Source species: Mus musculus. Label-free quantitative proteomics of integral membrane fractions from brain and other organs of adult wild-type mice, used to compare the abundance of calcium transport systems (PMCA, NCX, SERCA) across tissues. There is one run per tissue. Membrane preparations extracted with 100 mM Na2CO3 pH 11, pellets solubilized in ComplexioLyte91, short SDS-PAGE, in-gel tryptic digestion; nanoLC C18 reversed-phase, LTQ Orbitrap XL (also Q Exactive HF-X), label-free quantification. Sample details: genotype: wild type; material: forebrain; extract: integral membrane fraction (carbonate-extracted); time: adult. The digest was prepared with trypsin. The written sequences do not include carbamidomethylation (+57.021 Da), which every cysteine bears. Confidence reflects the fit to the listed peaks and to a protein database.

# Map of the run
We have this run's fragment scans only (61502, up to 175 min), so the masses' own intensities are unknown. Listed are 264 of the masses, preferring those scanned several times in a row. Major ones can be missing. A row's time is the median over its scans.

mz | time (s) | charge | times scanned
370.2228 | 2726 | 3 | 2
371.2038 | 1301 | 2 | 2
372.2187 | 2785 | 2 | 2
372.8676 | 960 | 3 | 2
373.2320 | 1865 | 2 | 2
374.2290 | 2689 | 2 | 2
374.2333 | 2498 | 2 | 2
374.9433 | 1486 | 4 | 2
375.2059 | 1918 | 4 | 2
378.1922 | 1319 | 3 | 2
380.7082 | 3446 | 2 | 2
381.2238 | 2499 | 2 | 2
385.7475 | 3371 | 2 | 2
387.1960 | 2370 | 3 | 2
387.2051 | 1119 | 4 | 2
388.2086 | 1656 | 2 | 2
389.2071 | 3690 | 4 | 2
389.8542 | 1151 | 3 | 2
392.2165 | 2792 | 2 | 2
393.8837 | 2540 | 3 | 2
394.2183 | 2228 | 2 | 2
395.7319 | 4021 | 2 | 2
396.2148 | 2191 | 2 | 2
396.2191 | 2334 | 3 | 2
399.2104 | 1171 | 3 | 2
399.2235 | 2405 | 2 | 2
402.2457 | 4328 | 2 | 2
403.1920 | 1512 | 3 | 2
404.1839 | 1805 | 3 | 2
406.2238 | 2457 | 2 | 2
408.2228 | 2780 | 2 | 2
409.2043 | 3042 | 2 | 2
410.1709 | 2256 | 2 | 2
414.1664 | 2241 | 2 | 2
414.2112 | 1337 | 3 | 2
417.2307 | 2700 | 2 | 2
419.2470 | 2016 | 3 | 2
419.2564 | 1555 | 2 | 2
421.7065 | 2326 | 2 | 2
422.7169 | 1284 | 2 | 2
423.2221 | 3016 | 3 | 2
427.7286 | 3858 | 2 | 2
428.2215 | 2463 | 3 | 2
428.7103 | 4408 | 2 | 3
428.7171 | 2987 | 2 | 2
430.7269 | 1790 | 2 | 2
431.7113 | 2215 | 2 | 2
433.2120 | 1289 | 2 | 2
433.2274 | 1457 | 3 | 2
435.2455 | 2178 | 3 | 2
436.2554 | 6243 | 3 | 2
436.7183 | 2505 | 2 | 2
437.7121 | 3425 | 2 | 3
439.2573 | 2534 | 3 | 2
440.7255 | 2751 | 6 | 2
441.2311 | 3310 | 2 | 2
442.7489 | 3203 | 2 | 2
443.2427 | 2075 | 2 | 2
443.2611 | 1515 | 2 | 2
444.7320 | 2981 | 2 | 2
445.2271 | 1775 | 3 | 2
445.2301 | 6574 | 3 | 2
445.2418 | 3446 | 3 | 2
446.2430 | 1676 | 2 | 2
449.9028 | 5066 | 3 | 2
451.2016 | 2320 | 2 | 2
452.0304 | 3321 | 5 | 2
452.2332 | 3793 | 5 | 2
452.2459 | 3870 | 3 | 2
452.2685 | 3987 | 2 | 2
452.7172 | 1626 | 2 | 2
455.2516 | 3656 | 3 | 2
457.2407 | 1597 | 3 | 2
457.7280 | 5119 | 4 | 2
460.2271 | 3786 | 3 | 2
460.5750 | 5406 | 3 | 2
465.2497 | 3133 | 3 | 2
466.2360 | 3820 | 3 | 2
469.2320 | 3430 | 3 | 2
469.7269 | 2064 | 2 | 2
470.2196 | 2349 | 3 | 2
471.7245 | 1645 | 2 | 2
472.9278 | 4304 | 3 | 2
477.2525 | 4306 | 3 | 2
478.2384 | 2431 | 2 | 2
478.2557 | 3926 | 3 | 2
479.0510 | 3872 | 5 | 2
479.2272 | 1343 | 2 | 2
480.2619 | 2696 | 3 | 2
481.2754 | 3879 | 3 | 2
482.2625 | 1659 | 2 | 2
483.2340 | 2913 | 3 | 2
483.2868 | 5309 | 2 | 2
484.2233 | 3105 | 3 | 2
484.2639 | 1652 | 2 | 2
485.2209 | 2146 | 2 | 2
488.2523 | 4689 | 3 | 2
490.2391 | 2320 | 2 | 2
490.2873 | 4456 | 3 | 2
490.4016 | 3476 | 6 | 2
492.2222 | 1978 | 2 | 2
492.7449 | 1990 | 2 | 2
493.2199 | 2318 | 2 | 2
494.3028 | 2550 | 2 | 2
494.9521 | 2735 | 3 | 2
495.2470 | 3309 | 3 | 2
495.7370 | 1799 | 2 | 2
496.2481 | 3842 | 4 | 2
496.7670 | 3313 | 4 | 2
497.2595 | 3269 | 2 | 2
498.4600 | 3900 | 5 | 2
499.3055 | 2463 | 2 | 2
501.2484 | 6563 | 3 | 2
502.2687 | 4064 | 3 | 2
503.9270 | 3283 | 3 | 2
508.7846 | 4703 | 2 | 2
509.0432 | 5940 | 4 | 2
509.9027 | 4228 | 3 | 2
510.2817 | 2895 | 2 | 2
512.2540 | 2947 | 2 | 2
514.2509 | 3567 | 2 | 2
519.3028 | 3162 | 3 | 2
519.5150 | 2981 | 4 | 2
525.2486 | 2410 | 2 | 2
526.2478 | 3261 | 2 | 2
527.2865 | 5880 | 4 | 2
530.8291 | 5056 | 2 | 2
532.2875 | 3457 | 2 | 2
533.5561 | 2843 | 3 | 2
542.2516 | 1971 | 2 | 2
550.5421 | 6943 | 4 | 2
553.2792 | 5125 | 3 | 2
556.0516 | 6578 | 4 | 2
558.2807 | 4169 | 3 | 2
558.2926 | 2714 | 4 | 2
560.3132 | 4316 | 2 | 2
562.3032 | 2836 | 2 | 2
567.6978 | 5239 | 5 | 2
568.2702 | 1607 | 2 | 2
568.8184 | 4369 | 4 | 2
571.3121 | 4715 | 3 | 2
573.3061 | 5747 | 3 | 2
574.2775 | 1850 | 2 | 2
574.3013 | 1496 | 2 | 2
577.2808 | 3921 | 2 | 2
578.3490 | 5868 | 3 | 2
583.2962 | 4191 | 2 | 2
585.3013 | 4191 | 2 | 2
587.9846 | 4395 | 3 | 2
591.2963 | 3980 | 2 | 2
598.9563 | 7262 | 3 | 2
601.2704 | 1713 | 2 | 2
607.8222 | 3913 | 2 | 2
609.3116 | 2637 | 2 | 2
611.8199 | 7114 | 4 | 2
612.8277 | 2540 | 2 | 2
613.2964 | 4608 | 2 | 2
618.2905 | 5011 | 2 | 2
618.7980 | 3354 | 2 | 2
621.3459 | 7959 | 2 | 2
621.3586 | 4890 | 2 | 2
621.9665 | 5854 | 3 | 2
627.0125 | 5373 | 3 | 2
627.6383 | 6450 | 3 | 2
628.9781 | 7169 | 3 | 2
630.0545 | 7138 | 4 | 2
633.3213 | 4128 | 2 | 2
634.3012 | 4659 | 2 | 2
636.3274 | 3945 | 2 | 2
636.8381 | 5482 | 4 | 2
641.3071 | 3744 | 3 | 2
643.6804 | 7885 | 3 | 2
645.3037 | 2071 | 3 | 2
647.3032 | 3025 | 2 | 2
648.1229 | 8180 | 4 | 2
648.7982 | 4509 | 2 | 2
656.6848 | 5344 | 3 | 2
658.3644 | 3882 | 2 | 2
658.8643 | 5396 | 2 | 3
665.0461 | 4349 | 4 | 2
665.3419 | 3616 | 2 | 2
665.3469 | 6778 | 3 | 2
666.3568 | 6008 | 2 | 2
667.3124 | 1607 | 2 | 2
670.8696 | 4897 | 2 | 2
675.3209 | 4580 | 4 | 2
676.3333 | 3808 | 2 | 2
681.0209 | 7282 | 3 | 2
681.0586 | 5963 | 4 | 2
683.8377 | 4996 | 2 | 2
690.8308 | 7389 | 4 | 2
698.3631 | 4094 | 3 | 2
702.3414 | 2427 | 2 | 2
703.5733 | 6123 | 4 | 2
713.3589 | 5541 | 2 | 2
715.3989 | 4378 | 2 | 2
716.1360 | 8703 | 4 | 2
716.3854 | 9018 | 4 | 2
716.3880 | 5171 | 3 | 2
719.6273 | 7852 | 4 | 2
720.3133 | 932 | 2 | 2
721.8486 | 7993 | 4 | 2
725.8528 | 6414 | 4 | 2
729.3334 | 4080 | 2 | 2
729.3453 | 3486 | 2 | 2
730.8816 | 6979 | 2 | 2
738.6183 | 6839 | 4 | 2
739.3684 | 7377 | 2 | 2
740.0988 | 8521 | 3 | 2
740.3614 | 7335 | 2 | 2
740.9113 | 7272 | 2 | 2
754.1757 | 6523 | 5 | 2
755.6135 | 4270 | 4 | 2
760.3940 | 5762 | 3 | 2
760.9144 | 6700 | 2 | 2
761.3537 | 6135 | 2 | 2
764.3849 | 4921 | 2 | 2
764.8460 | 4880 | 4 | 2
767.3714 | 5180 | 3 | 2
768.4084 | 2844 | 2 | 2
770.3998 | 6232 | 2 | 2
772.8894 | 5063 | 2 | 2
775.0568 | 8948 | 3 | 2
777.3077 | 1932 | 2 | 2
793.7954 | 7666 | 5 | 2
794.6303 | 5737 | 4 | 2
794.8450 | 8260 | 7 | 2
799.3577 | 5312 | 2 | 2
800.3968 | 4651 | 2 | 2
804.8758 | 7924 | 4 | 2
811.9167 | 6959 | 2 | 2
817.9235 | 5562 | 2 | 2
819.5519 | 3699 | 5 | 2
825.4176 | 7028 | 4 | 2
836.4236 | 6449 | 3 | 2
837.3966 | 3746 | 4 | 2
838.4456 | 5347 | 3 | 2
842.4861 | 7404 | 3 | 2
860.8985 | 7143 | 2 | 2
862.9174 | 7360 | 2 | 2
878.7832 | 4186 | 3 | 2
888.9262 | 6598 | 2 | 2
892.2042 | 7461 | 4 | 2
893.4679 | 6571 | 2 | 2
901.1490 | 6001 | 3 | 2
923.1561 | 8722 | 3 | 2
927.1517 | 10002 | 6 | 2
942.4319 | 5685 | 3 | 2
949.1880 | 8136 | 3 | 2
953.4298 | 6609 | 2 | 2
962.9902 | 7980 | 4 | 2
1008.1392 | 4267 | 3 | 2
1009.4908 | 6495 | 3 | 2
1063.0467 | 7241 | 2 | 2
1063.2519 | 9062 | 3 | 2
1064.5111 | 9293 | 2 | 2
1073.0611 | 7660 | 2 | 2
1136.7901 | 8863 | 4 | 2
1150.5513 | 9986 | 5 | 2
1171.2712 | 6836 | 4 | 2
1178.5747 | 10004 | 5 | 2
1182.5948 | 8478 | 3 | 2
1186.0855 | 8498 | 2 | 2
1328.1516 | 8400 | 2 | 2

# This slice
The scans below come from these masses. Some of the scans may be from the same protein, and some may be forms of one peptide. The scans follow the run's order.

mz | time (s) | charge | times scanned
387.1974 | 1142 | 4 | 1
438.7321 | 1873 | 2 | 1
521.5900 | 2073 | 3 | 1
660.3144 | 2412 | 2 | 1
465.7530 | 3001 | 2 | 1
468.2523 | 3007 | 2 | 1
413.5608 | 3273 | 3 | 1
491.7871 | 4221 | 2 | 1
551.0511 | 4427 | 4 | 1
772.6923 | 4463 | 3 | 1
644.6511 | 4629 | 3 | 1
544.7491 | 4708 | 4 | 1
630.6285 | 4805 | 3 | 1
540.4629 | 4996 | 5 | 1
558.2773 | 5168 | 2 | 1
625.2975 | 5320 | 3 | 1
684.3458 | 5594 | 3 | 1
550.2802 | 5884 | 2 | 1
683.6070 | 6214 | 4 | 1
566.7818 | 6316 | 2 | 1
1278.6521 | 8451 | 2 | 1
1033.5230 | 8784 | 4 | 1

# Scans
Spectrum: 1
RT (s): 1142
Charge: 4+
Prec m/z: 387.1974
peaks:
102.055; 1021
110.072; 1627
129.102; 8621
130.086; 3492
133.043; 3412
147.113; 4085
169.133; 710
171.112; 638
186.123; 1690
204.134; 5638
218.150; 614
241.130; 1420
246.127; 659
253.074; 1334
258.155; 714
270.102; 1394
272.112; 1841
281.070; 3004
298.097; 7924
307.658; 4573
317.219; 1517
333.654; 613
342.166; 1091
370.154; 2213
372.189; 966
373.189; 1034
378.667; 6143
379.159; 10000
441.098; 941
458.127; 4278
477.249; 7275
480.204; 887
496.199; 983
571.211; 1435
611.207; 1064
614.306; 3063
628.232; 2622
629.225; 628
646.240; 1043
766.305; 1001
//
Candidates, best first: {"TRPTPVKGEESCGK": "90%"}
From: Leucine-rich repeat-containing protein 7 (Lrrc7, Q80TE7)
Fragment ions:
147.113 y1
204.134 y2
766.305 y7
258.155 b2
129.102 y1-H2O
130.086 y1-NH3
186.123 y2-H2O
241.130 b2-NH3
102.055 imm. E
133.043 imm. C(cam)

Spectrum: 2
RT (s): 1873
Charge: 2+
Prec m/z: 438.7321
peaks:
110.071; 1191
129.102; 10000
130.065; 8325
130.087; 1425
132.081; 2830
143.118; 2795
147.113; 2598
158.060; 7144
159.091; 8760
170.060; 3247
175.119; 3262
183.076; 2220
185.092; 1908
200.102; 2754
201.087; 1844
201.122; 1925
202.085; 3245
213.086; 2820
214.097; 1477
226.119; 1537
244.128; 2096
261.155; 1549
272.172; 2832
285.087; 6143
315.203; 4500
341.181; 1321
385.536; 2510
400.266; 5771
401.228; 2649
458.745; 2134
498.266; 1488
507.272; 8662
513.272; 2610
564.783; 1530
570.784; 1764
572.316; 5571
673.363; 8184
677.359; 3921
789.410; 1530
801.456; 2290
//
Candidates, best first: {"AQAGSFPAK": "90%"}
From: Leucine-rich repeat-containing protein 7 (Lrrc7, Q80TE7)
Fragment ions:
147.113 y1
315.203 y3
677.359 y7
200.102 b2
129.102 y1-H2O
130.087 y1-NH3
201.122 y2-NH3
183.076 b2-NH3
Probably co-isolated: WDPDKTGDKPR, charge 3, m/z 438.89; its peaks: y1 175.119, y2 272.172, y3 400.266, y5 572.316, y6 673.363, y7 801.456

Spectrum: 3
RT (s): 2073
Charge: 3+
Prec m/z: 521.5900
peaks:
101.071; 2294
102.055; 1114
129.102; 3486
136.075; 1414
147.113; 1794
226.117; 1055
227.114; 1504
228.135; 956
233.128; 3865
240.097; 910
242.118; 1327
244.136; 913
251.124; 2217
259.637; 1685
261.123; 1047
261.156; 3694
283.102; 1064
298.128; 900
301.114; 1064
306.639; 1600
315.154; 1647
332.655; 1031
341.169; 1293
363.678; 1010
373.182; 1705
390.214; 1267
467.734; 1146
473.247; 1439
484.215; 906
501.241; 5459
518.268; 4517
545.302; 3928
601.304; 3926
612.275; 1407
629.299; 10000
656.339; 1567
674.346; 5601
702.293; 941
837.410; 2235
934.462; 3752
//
Candidates, best first: {"SREQQPYEGNINK": "99%"}
From: Leucine-rich repeat-containing protein 7 (Lrrc7, Q80TE7)
Fragment ions:
147.113 y1
261.156 y2
545.302 y5
674.346 y6
837.410 y7
934.462 y8
467.734 y8 2+
373.182 b3
501.241 b4
251.124 b4 2+
629.299 b5
315.154 b5 2+
363.678 b6 2+
129.102 y1-H2O
656.339 y6-H2O
227.114 b2-NH3
484.215 b4-NH3
242.118 b4-H2O 2+
612.275 b5-NH3
306.639 b5-NH3 2+
473.247 a4
601.304 a5
226.117 int(QP)
228.135 int(NI)
233.128 int(PY-CO)
261.123 int(PY)
283.102 int(EGN-H2O)
301.114 int(EGN)
101.071 imm. Q
102.055 imm. E
136.075 imm. Y

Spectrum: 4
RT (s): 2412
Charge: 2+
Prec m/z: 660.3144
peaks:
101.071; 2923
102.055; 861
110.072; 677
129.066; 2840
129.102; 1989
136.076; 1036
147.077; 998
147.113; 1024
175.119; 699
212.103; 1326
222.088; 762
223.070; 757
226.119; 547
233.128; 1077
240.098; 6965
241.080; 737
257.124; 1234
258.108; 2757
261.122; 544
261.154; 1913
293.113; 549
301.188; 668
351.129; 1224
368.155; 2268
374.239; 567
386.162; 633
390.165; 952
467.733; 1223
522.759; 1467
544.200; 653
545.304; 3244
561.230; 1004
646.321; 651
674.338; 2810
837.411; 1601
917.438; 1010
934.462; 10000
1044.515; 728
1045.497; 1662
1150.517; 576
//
Against scan 3, the neutral mass is about 243.13 Da lighter. Recurring here: scan 3's y1, y2, y5, y6, y7, y8 and y8 2+. Moved by the same mass: scan 3's b4 to 258.108 (b2 here), b5 to 386.162 (b3 here).
Candidates, best first: {"EQQPYEGNINK": "99%"}
From: Leucine-rich repeat-containing protein 7 (Lrrc7, Q80TE7)
Fragment ions:
147.113 y1
261.154 y2
374.239 y3
545.304 y5
674.338 y6
837.411 y7
934.462 y8
467.733 y8 2+
258.108 b2
386.162 b3
129.102 y1-H2O
917.438 y8-NH3
1044.515 y9-H2O
1045.497 y9-NH3
522.759 y9-H2O 2+
240.098 b2-H2O
241.080 b2-NH3
368.155 b3-H2O
102.055 a1
226.119 int(QP)
233.128 int(PY-CO)
257.124 int(QQ)
261.122 int(PY)
293.113 int(YE)
390.165 int(PYE)
561.230 int(PYEGN)
101.071 imm. Q
136.076 imm. Y

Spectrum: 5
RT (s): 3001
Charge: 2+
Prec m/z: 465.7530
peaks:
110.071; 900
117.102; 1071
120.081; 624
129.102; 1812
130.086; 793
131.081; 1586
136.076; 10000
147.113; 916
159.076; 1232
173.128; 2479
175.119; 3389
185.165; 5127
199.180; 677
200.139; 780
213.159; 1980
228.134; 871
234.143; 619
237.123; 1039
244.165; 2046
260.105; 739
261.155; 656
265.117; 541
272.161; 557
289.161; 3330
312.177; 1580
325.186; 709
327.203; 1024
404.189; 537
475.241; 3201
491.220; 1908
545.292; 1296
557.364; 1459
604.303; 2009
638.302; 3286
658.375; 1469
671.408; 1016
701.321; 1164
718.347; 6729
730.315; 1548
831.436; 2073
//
Candidates, best first: {"VINLSDNR": "50%", "VLNLSDNR": "50%"}
The I/L forms fit the peaks equally well.
From: Leucine-rich repeat-containing protein 7 (Lrrc7, Q80TE7) (or a close relative)
Fragment ions (top candidate):
175.119 y1
289.161 y2
404.189 y3
491.220 y4
604.303 y5
718.347 y6
831.436 y7
213.159 b2
327.203 b3
701.321 y6-NH3
185.165 a2

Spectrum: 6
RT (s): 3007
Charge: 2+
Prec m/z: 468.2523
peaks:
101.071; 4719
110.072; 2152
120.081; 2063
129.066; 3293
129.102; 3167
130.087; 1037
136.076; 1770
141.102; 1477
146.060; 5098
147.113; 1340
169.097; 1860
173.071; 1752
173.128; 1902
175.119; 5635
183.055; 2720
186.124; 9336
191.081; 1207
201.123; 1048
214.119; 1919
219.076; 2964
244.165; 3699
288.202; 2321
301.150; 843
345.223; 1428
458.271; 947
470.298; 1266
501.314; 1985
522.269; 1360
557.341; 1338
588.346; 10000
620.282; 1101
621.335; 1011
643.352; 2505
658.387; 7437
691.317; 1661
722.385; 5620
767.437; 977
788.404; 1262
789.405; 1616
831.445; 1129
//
Candidates, best first: {"NVTVM(+15.99)SLR": "99%"}
From: Leucine-rich repeat-containing protein 7 (Lrrc7, Q80TE7)
Fragment ions:
175.119 y1
288.202 y2
522.269 y4
621.335 y5
722.385 y6
214.119 b2
458.271 y4-CH4SO
557.341 y5-CH4SO
658.387 y6-CH4SO
186.124 a2
Probably co-isolated: KVIEPM(+15.99)ACDGLR, charge 3, m/z 468.90; its peaks: y3 345.223, b4 470.298, y5 620.282, y6 691.317

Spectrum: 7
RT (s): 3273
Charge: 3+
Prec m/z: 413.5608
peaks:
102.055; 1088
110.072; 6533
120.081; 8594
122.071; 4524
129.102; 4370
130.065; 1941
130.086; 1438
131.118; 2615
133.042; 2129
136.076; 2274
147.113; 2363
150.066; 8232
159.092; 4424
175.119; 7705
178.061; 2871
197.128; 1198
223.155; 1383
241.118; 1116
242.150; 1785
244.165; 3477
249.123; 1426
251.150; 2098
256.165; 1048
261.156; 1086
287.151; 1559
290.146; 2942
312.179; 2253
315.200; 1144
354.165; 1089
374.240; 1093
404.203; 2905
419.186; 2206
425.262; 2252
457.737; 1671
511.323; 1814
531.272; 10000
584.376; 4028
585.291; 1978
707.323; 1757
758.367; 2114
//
Candidates, best first: {"FEHKWPVAPK": "90%"}
From: Leucine-rich repeat-containing protein 7 (Lrrc7, Q80TE7)
Fragment ions:
147.113 y1
244.165 y2
315.200 y3
511.323 y5
256.165 y5 2+
129.102 y1-H2O
130.086 y1-NH3
404.203 b6-H2O 2+
249.123 a2
102.055 imm. E
110.072 imm. H
120.081 imm. F
159.092 imm. W

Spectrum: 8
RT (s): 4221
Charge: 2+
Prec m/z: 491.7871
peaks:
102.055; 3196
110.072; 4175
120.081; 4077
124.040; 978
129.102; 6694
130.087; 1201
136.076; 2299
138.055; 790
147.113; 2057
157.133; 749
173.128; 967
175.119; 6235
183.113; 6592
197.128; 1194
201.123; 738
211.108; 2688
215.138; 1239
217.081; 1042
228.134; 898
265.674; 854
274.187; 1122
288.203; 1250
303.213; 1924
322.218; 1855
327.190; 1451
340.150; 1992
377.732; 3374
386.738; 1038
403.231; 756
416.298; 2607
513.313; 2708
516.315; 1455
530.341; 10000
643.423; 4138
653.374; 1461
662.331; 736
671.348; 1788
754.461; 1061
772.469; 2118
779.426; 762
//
Candidates, best first: {"(-17.03)-QVEINLKR": "99%"}
From: Leucine-rich repeat-containing protein 7 (Lrrc7, Q80TE7)
Fragment ions:
175.119 y1
303.213 y2
416.298 y3
530.341 y4
265.674 y4 2+
643.423 y5
322.218 y5 2+
772.469 y6
386.738 y6 2+
211.108 b2
340.150 b3
513.313 y4-NH3
754.461 y6-H2O
377.732 y6-H2O 2+
183.113 a2
228.134 int(IN)
102.055 imm. E

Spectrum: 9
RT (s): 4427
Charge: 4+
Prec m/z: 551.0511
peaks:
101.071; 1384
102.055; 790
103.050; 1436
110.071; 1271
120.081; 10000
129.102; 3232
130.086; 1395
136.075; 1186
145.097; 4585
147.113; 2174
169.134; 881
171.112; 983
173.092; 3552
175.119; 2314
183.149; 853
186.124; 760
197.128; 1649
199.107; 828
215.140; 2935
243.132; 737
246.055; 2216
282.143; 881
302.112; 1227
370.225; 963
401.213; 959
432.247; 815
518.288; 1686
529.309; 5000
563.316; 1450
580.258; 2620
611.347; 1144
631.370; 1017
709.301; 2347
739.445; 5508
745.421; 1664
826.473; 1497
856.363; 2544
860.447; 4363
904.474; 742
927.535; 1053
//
Candidates, best first: {"TAFPSKLETTPTTSPLPERK": "90%"}
From: Leucine-rich repeat-containing protein 7 (Lrrc7, Q80TE7)
Fragment ions:
147.113 y1
529.309 y4
739.445 y6
370.225 y6 2+
826.473 y7
563.316 y10 2+
173.092 b2
745.421 b7
129.102 y1-H2O
130.086 y1-NH3
145.097 a2
171.112 int(TP-CO)
199.107 int(TP)
215.140 int(LE-CO)
243.132 int(LE)
102.055 imm. E
120.081 imm. F

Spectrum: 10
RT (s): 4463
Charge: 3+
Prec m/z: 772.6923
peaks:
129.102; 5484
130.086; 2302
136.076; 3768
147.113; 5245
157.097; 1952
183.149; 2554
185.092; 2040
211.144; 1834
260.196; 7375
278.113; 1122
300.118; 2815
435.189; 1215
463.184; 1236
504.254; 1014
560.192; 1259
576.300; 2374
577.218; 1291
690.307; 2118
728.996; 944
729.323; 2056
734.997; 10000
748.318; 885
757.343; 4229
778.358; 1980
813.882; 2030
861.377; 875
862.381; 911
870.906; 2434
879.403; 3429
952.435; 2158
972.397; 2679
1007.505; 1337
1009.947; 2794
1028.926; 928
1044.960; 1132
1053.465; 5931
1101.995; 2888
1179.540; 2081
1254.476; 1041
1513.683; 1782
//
Candidates, best first: {"IPSDYNLGNYGDKTSDNSDIK": "99%"}
From: Leucine-rich repeat-containing protein 7 (Lrrc7, Q80TE7)
Fragment ions:
147.113 y1
260.196 y2
576.300 y5
778.358 y7
879.403 y8
1007.505 y9
504.254 y9 2+
1179.540 y11
1513.683 y14
757.343 y14 2+
813.882 y15 2+
952.435 y17 2+
1009.947 y18 2+
1053.465 y19 2+
1101.995 y20 2+
734.997 y20 3+
211.144 b2
690.307 b6
1028.926 b19 2+
129.102 y1-H2O
130.086 y1-NH3
862.381 y8-NH3
1044.960 y19-NH3 2+
183.149 a2
157.097 int(PS-CO)
185.092 int(PS)
278.113 int(YN)
300.118 int(PSD)
463.184 int(PSDY)
136.076 imm. Y

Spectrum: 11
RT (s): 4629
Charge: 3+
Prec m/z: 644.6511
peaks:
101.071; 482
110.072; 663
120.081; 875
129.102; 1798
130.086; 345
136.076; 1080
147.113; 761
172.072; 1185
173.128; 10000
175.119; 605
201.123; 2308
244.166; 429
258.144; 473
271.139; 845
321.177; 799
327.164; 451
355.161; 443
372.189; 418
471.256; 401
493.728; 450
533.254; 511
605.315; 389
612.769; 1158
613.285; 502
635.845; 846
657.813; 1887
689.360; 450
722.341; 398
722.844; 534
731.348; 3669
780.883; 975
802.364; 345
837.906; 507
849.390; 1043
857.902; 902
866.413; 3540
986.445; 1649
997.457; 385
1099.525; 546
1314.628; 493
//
Candidates, best first: {"SLGNVFSQIHCRPDSSK": "99%"}
From: Leucine-rich repeat-containing protein 7 (Lrrc7, Q80TE7)
Fragment ions:
147.113 y1
321.177 y3
533.254 y5
689.360 y6
849.390 y7
986.445 y8
493.728 y8 2+
1099.525 y9
1314.628 y11
657.813 y11 2+
731.348 y12 2+
780.883 y13 2+
837.906 y14 2+
866.413 y15 2+
201.123 b2
258.144 b3
372.189 b4
471.256 b5
129.102 y1-H2O
130.086 y1-NH3
722.341 y12-H2O 2+
722.844 y12-NH3 2+
857.902 y15-NH3 2+
355.161 b4-NH3
613.285 b11-H2O 2+
173.128 a2
172.072 int(GN)
271.139 int(GNV)
101.071 imm. Q
110.072 imm. H
120.081 imm. F

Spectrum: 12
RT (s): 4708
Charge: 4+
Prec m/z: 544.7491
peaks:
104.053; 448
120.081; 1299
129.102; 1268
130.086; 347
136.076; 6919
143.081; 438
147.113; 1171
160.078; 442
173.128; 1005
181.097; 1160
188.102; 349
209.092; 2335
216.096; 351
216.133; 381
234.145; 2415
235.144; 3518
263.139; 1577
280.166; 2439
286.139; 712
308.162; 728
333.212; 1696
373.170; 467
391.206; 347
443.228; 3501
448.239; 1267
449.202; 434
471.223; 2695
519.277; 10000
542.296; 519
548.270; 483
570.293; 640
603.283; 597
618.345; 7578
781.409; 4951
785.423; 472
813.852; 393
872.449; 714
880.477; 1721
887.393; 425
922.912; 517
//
Candidates, best first: {"MTVAFEFEDKKEDDESAGK": "60%"}
From: Leucine-rich repeat-containing protein 7 (Lrrc7, Q80TE7), if the peptide is right
Fragment ions:
147.113 y1
813.852 y14 2+
887.393 y15 2+
922.912 y16 2+
129.102 y1-H2O
130.086 y1-NH3
104.053 imm. M
120.081 imm. F

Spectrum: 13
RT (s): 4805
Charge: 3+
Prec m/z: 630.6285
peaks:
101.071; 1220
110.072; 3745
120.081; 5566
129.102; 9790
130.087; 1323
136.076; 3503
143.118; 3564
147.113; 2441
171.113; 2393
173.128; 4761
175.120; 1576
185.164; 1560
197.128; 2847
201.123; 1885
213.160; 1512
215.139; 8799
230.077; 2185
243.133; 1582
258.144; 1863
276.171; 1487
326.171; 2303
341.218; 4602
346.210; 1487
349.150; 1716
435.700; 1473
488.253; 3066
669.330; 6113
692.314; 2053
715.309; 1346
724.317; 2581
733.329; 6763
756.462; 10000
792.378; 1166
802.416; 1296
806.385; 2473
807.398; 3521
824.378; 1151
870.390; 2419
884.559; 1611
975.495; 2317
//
Candidates, best first: {"EITVEDSFVHPANEM(+15.99)R": "90%"}
From: Leucine-rich repeat-containing protein 7 (Lrrc7, Q80TE7)
Fragment ions:
175.120 y1
733.329 y6
870.390 y7
435.700 y7 2+
724.317 y12 2+
824.378 y14 2+
243.133 b2
669.330 y6-CH4SO
715.309 y6-H2O
792.378 y14-CH4SO 2+
326.171 b3-H2O
215.139 a2
110.072 imm. H
120.081 imm. F

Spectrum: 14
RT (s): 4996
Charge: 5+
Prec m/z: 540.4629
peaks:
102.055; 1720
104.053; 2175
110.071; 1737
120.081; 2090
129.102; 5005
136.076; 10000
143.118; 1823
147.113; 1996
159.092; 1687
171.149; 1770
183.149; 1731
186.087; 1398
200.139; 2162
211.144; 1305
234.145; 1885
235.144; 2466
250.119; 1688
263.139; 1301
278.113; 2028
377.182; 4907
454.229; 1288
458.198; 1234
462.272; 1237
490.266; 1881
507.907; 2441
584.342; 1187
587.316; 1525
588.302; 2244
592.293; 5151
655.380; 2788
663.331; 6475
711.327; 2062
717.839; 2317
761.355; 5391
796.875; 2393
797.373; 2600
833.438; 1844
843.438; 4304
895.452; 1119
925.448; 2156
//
Candidates, best first: {"VYNIPLENYASGSDHLGSHERPDK": "90%"}
From: Leucine-rich repeat-containing protein 7 (Lrrc7, Q80TE7)
Fragment ions:
147.113 y1
925.448 y8
588.302 y10 2+
717.839 y13 2+
761.355 y14 2+
507.907 y14 3+
796.875 y15 2+
263.139 b2
377.182 b3
490.266 b4
587.316 b5
129.102 y1-H2O
235.144 a2
462.272 a4
183.149 int(IP-CO)
211.144 int(IP)
250.119 int(YN-CO)
278.113 int(YN)
454.229 int(PLEN)
102.055 imm. E
110.071 imm. H
136.076 imm. Y
797.373 y15 2+ M+1
Probably co-isolated: KADIGVAMGIAGSDVSK, charge 3, m/z 540.29; its peaks: b2 200.139, y2 234.145, b6 584.342, y6 592.293, b7 655.380, y7 663.331, y9 833.438, b9 843.438

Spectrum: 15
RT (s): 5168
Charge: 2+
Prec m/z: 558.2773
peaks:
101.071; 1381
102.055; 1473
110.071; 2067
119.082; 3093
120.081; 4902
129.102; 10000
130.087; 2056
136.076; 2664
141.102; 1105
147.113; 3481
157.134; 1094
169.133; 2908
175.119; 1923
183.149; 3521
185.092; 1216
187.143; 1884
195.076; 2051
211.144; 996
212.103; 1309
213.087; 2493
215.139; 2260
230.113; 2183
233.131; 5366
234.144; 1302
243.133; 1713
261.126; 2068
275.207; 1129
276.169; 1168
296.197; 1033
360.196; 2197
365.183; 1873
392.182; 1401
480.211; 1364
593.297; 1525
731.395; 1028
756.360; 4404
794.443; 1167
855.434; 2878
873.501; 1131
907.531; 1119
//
Candidates, best first: {"M(+15.99)LVYLDMSK": "99%"}
From: Leucine-rich repeat-containing protein 7 (Lrrc7, Q80TE7)
Fragment ions:
147.113 y1
234.144 y2
365.183 y3
480.211 y4
593.297 y5
756.360 y6
855.434 y7
261.126 b2
360.196 b3
129.102 y1-H2O
130.087 y1-NH3
296.197 b3-CH4SO
233.131 a2
392.182 int(YLD)
136.076 imm. Y

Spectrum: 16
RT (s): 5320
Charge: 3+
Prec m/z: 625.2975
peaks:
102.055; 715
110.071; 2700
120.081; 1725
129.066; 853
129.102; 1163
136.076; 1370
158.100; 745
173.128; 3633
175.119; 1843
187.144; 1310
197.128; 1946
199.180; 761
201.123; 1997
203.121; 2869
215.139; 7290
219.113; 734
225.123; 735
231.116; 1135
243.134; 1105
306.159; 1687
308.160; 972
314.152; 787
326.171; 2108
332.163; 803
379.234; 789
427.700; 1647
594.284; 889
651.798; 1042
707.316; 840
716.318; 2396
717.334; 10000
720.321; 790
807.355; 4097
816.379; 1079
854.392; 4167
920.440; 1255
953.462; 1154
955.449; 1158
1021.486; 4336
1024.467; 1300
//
Relative to scan 13, the neutral mass is about 15.99 Da lighter. Recurring here: that scan's b2 and y1. Shifted by that mass, divided by the ion's charge: that scan's y6 to 717.334, y7 to 854.392, y7 2+ to 427.700, y12 2+ to 716.318, y14 2+ to 816.379.
Candidates, best first: {"EITVEDSFVHPANEMR": "99%"}
From: Leucine-rich repeat-containing protein 7 (Lrrc7, Q80TE7)
Fragment ions:
175.119 y1
306.159 y2
717.334 y6
854.392 y7
427.700 y7 2+
953.462 y8
594.284 y10 2+
651.798 y11 2+
716.318 y12 2+
816.379 y14 2+
243.134 b2
707.316 y12-H2O 2+
225.123 b2-H2O
326.171 b3-H2O
102.055 a1
215.139 a2
173.128 int(TV-CO)
201.123 int(TV)
110.071 imm. H
120.081 imm. F

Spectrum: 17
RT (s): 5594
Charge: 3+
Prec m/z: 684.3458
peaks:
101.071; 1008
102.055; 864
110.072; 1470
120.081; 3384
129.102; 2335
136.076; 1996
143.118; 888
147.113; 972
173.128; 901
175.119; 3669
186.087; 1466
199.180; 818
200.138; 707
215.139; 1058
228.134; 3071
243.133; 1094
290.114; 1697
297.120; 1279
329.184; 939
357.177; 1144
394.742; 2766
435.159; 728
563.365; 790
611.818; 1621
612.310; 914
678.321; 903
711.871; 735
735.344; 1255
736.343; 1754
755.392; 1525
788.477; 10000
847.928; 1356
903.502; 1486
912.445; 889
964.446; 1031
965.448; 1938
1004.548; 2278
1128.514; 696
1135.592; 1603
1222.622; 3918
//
Candidates, best first: {"GGLEGQSSISMTDPQFLKR": "99%"}
From: Leucine-rich repeat-containing protein 7 (Lrrc7, Q80TE7)
Fragment ions:
175.119 y1
563.365 y4
788.477 y6
394.742 y6 2+
903.502 y7
1004.548 y8
1135.592 y9
1222.622 y10
611.818 y10 2+
711.871 y12 2+
755.392 y13 2+
847.928 y15 2+
912.445 y16 2+
228.134 b3
357.177 b4
200.138 a3
329.184 a4
186.087 int(GQ)
215.139 int(LE-CO)
243.133 int(LE)
101.071 imm. Q
102.055 imm. E
120.081 imm. F

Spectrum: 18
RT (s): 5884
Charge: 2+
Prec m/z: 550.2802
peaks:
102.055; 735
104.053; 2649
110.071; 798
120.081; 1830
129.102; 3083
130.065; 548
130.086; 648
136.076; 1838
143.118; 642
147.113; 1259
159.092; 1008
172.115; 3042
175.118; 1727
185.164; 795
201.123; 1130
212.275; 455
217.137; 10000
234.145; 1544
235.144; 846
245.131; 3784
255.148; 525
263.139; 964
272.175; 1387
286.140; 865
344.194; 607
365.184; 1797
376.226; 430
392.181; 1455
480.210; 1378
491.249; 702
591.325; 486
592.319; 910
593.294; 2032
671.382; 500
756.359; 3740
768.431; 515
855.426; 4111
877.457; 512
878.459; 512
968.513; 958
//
Relative to scan 15, this peptide measures about 15.99 Da lighter. The peaks in common include that scan's y1, y2, y3, y4, y5, y6 and y7. Shifted by that mass: scan 15's b2 to 245.131, b3 to 344.194.
Candidates, best first: {"MLVYLDMSK": "99%"}
From: Leucine-rich repeat-containing protein 7 (Lrrc7, Q80TE7)
Fragment ions:
147.113 y1
234.145 y2
365.184 y3
480.210 y4
593.294 y5
756.359 y6
855.426 y7
968.513 y8
245.131 b2
344.194 b3
129.102 y1-H2O
130.086 y1-NH3
217.137 a2
235.144 int(VY-CO)
263.139 int(VY)
392.181 int(YLD)
491.249 int(VYLD)
104.053 imm. M
136.076 imm. Y

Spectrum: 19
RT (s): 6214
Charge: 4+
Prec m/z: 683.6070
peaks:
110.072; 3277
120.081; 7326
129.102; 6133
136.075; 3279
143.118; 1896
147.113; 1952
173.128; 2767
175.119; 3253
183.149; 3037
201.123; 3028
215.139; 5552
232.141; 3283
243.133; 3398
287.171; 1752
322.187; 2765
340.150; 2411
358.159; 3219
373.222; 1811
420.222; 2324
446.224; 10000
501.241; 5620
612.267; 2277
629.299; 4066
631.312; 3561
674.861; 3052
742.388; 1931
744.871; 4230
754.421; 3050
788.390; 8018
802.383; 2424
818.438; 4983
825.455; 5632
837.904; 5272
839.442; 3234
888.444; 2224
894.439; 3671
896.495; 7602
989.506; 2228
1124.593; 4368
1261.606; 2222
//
Candidates, best first: {"IEKNPGLGFSISGGISGQGNPFKPSDK": "90%"}
From: Leucine-rich repeat-containing protein 7 (Lrrc7, Q80TE7)
Fragment ions:
147.113 y1
446.224 y4
818.438 y7
989.506 y9
1261.606 y12
631.312 y12 2+
744.871 y15 2+
788.390 y16 2+
888.444 y18 2+
243.133 b2
129.102 y1-H2O
215.139 a2
373.222 int(PFK)
120.081 imm. F

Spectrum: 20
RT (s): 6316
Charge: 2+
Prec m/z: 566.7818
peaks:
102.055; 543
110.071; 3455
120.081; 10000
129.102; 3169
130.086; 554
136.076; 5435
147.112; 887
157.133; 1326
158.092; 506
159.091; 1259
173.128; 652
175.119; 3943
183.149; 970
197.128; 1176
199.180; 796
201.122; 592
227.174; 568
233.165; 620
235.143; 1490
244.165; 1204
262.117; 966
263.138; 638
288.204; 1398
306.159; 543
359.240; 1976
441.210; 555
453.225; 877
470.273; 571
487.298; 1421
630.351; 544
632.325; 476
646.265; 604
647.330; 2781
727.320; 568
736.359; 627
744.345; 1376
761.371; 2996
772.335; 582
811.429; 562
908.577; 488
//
Candidates, best first: {"(-17.03)-QLFNCQALR": "99%"}
From: Leucine-rich repeat-containing protein 7 (Lrrc7, Q80TE7)
Fragment ions:
175.119 y1
288.204 y2
359.240 y3
487.298 y4
647.330 y5
761.371 y6
646.265 b5
158.092 y1-NH3
470.273 y4-NH3
744.345 y6-NH3
197.128 a2
262.117 int(FN)
120.081 imm. F

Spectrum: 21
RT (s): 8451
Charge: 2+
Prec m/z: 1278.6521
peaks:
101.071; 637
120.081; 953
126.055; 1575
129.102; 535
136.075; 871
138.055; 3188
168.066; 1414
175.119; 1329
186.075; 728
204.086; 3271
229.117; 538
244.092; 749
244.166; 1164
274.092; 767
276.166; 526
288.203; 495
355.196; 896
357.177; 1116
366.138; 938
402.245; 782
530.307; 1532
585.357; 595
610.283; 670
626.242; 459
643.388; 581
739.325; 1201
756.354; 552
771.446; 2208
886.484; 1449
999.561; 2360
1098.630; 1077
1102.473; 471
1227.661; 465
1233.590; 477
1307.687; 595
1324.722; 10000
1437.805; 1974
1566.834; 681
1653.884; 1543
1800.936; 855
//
Candidates, best first: {"LDLGNNEFSELPEVLDQIQNLR": "99%"}
From: Leucine-rich repeat-containing protein 7 (Lrrc7, Q80TE7)
Fragment ions:
175.119 y1
288.203 y2
402.245 y3
530.307 y4
643.388 y5
771.446 y6
886.484 y7
999.561 y8
1098.630 y9
1227.661 y10
1324.722 y11
1437.805 y12
1566.834 y13
1653.884 y14
1800.936 y15
229.117 b2
756.354 b7
1307.687 y11-NH3
610.283 b6-NH3
739.325 b7-NH3
1102.473 b10-NH3
244.092 int(NE)
357.177 int(LDQ)
101.071 imm. Q
120.081 imm. F

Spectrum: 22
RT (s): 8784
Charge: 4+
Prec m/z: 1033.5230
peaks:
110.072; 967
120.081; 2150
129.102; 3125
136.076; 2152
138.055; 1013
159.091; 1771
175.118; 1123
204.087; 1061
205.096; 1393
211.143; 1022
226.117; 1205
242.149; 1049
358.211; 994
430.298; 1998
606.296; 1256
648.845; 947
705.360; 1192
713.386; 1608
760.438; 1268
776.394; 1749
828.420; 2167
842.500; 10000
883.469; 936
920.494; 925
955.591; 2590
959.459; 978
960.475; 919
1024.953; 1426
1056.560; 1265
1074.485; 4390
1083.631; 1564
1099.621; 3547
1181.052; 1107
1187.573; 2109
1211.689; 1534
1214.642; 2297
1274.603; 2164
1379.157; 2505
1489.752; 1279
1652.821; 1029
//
Candidates, best first: {"NRIETVDMDISGCEALEDLLLSSNMLQQLPDSIGLLK": "90%"}
From: Leucine-rich repeat-containing protein 7 (Lrrc7, Q80TE7)
Fragment ions:
430.298 y4
842.500 y8
955.591 y9
1083.631 y10
1211.689 y11
1099.621 y20 2+
713.386 b6
828.420 b7
959.459 b8
1074.485 b9
1187.573 b10
1274.603 b11
1024.953 b18 2+
129.102 y1-H2O
920.494 y17-NH3 2+
211.143 int(LP)
242.149 int(LQ)

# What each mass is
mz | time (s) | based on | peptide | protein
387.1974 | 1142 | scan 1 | TRPTPVKGEESCGK | Lrrc7
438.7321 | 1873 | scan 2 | AQAGSFPAK | Lrrc7
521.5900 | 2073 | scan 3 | SREQQPYEGNINK | Lrrc7
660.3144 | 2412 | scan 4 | EQQPYEGNINK | Lrrc7
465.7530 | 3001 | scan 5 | VINLSDNR (I or L uncertain) | Lrrc7 (or a close relative)
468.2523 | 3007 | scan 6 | NVTVM(+15.99)SLR | Lrrc7
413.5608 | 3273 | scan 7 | FEHKWPVAPK | Lrrc7
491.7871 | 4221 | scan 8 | (-17.03)-QVEINLKR | Lrrc7
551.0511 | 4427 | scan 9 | TAFPSKLETTPTTSPLPERK | Lrrc7
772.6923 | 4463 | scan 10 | IPSDYNLGNYGDKTSDNSDIK | Lrrc7
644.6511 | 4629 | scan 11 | SLGNVFSQIHCRPDSSK | Lrrc7
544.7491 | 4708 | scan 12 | MTVAFEFEDKKEDDESAGK (uncertain) | Lrrc7, if the peptide is right
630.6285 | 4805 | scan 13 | EITVEDSFVHPANEM(+15.99)R | Lrrc7
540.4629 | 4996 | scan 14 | VYNIPLENYASGSDHLGSHERPDK | Lrrc7
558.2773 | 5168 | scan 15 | M(+15.99)LVYLDMSK | Lrrc7
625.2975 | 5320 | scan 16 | EITVEDSFVHPANEMR | Lrrc7
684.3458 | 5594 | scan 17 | GGLEGQSSISMTDPQFLKR | Lrrc7
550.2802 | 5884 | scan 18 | MLVYLDMSK | Lrrc7
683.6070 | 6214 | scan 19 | IEKNPGLGFSISGGISGQGNPFKPSDK | Lrrc7
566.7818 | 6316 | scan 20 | (-17.03)-QLFNCQALR | Lrrc7
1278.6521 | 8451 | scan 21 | LDLGNNEFSELPEVLDQIQNLR | Lrrc7
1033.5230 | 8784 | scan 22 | NRIETVDMDISGCEALEDLLLSSNMLQQLPDSIGLLK | Lrrc7

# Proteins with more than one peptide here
- Scans 1, 2, 3, 4, 5, 6, 7, 8, 9, 10, 11, 13, 14, 15, 16, 17, 18, 19, 20, 21 and 22: 19 peptides of Leucine-rich repeat-containing protein 7 (Lrrc7, Q80TE7). These scans cover residues 64-72, 189-210, 231-276, 346-353, 372-379, 560-567, 613-638, 856-875, 904-920, 960-983, 1150-1168, 1184-1192, 1231-1265, 1343-1355 and 1404-1430 of its 1490 residues. 1 of the peptides could also come from a close relative. Scan 12 may belong here too.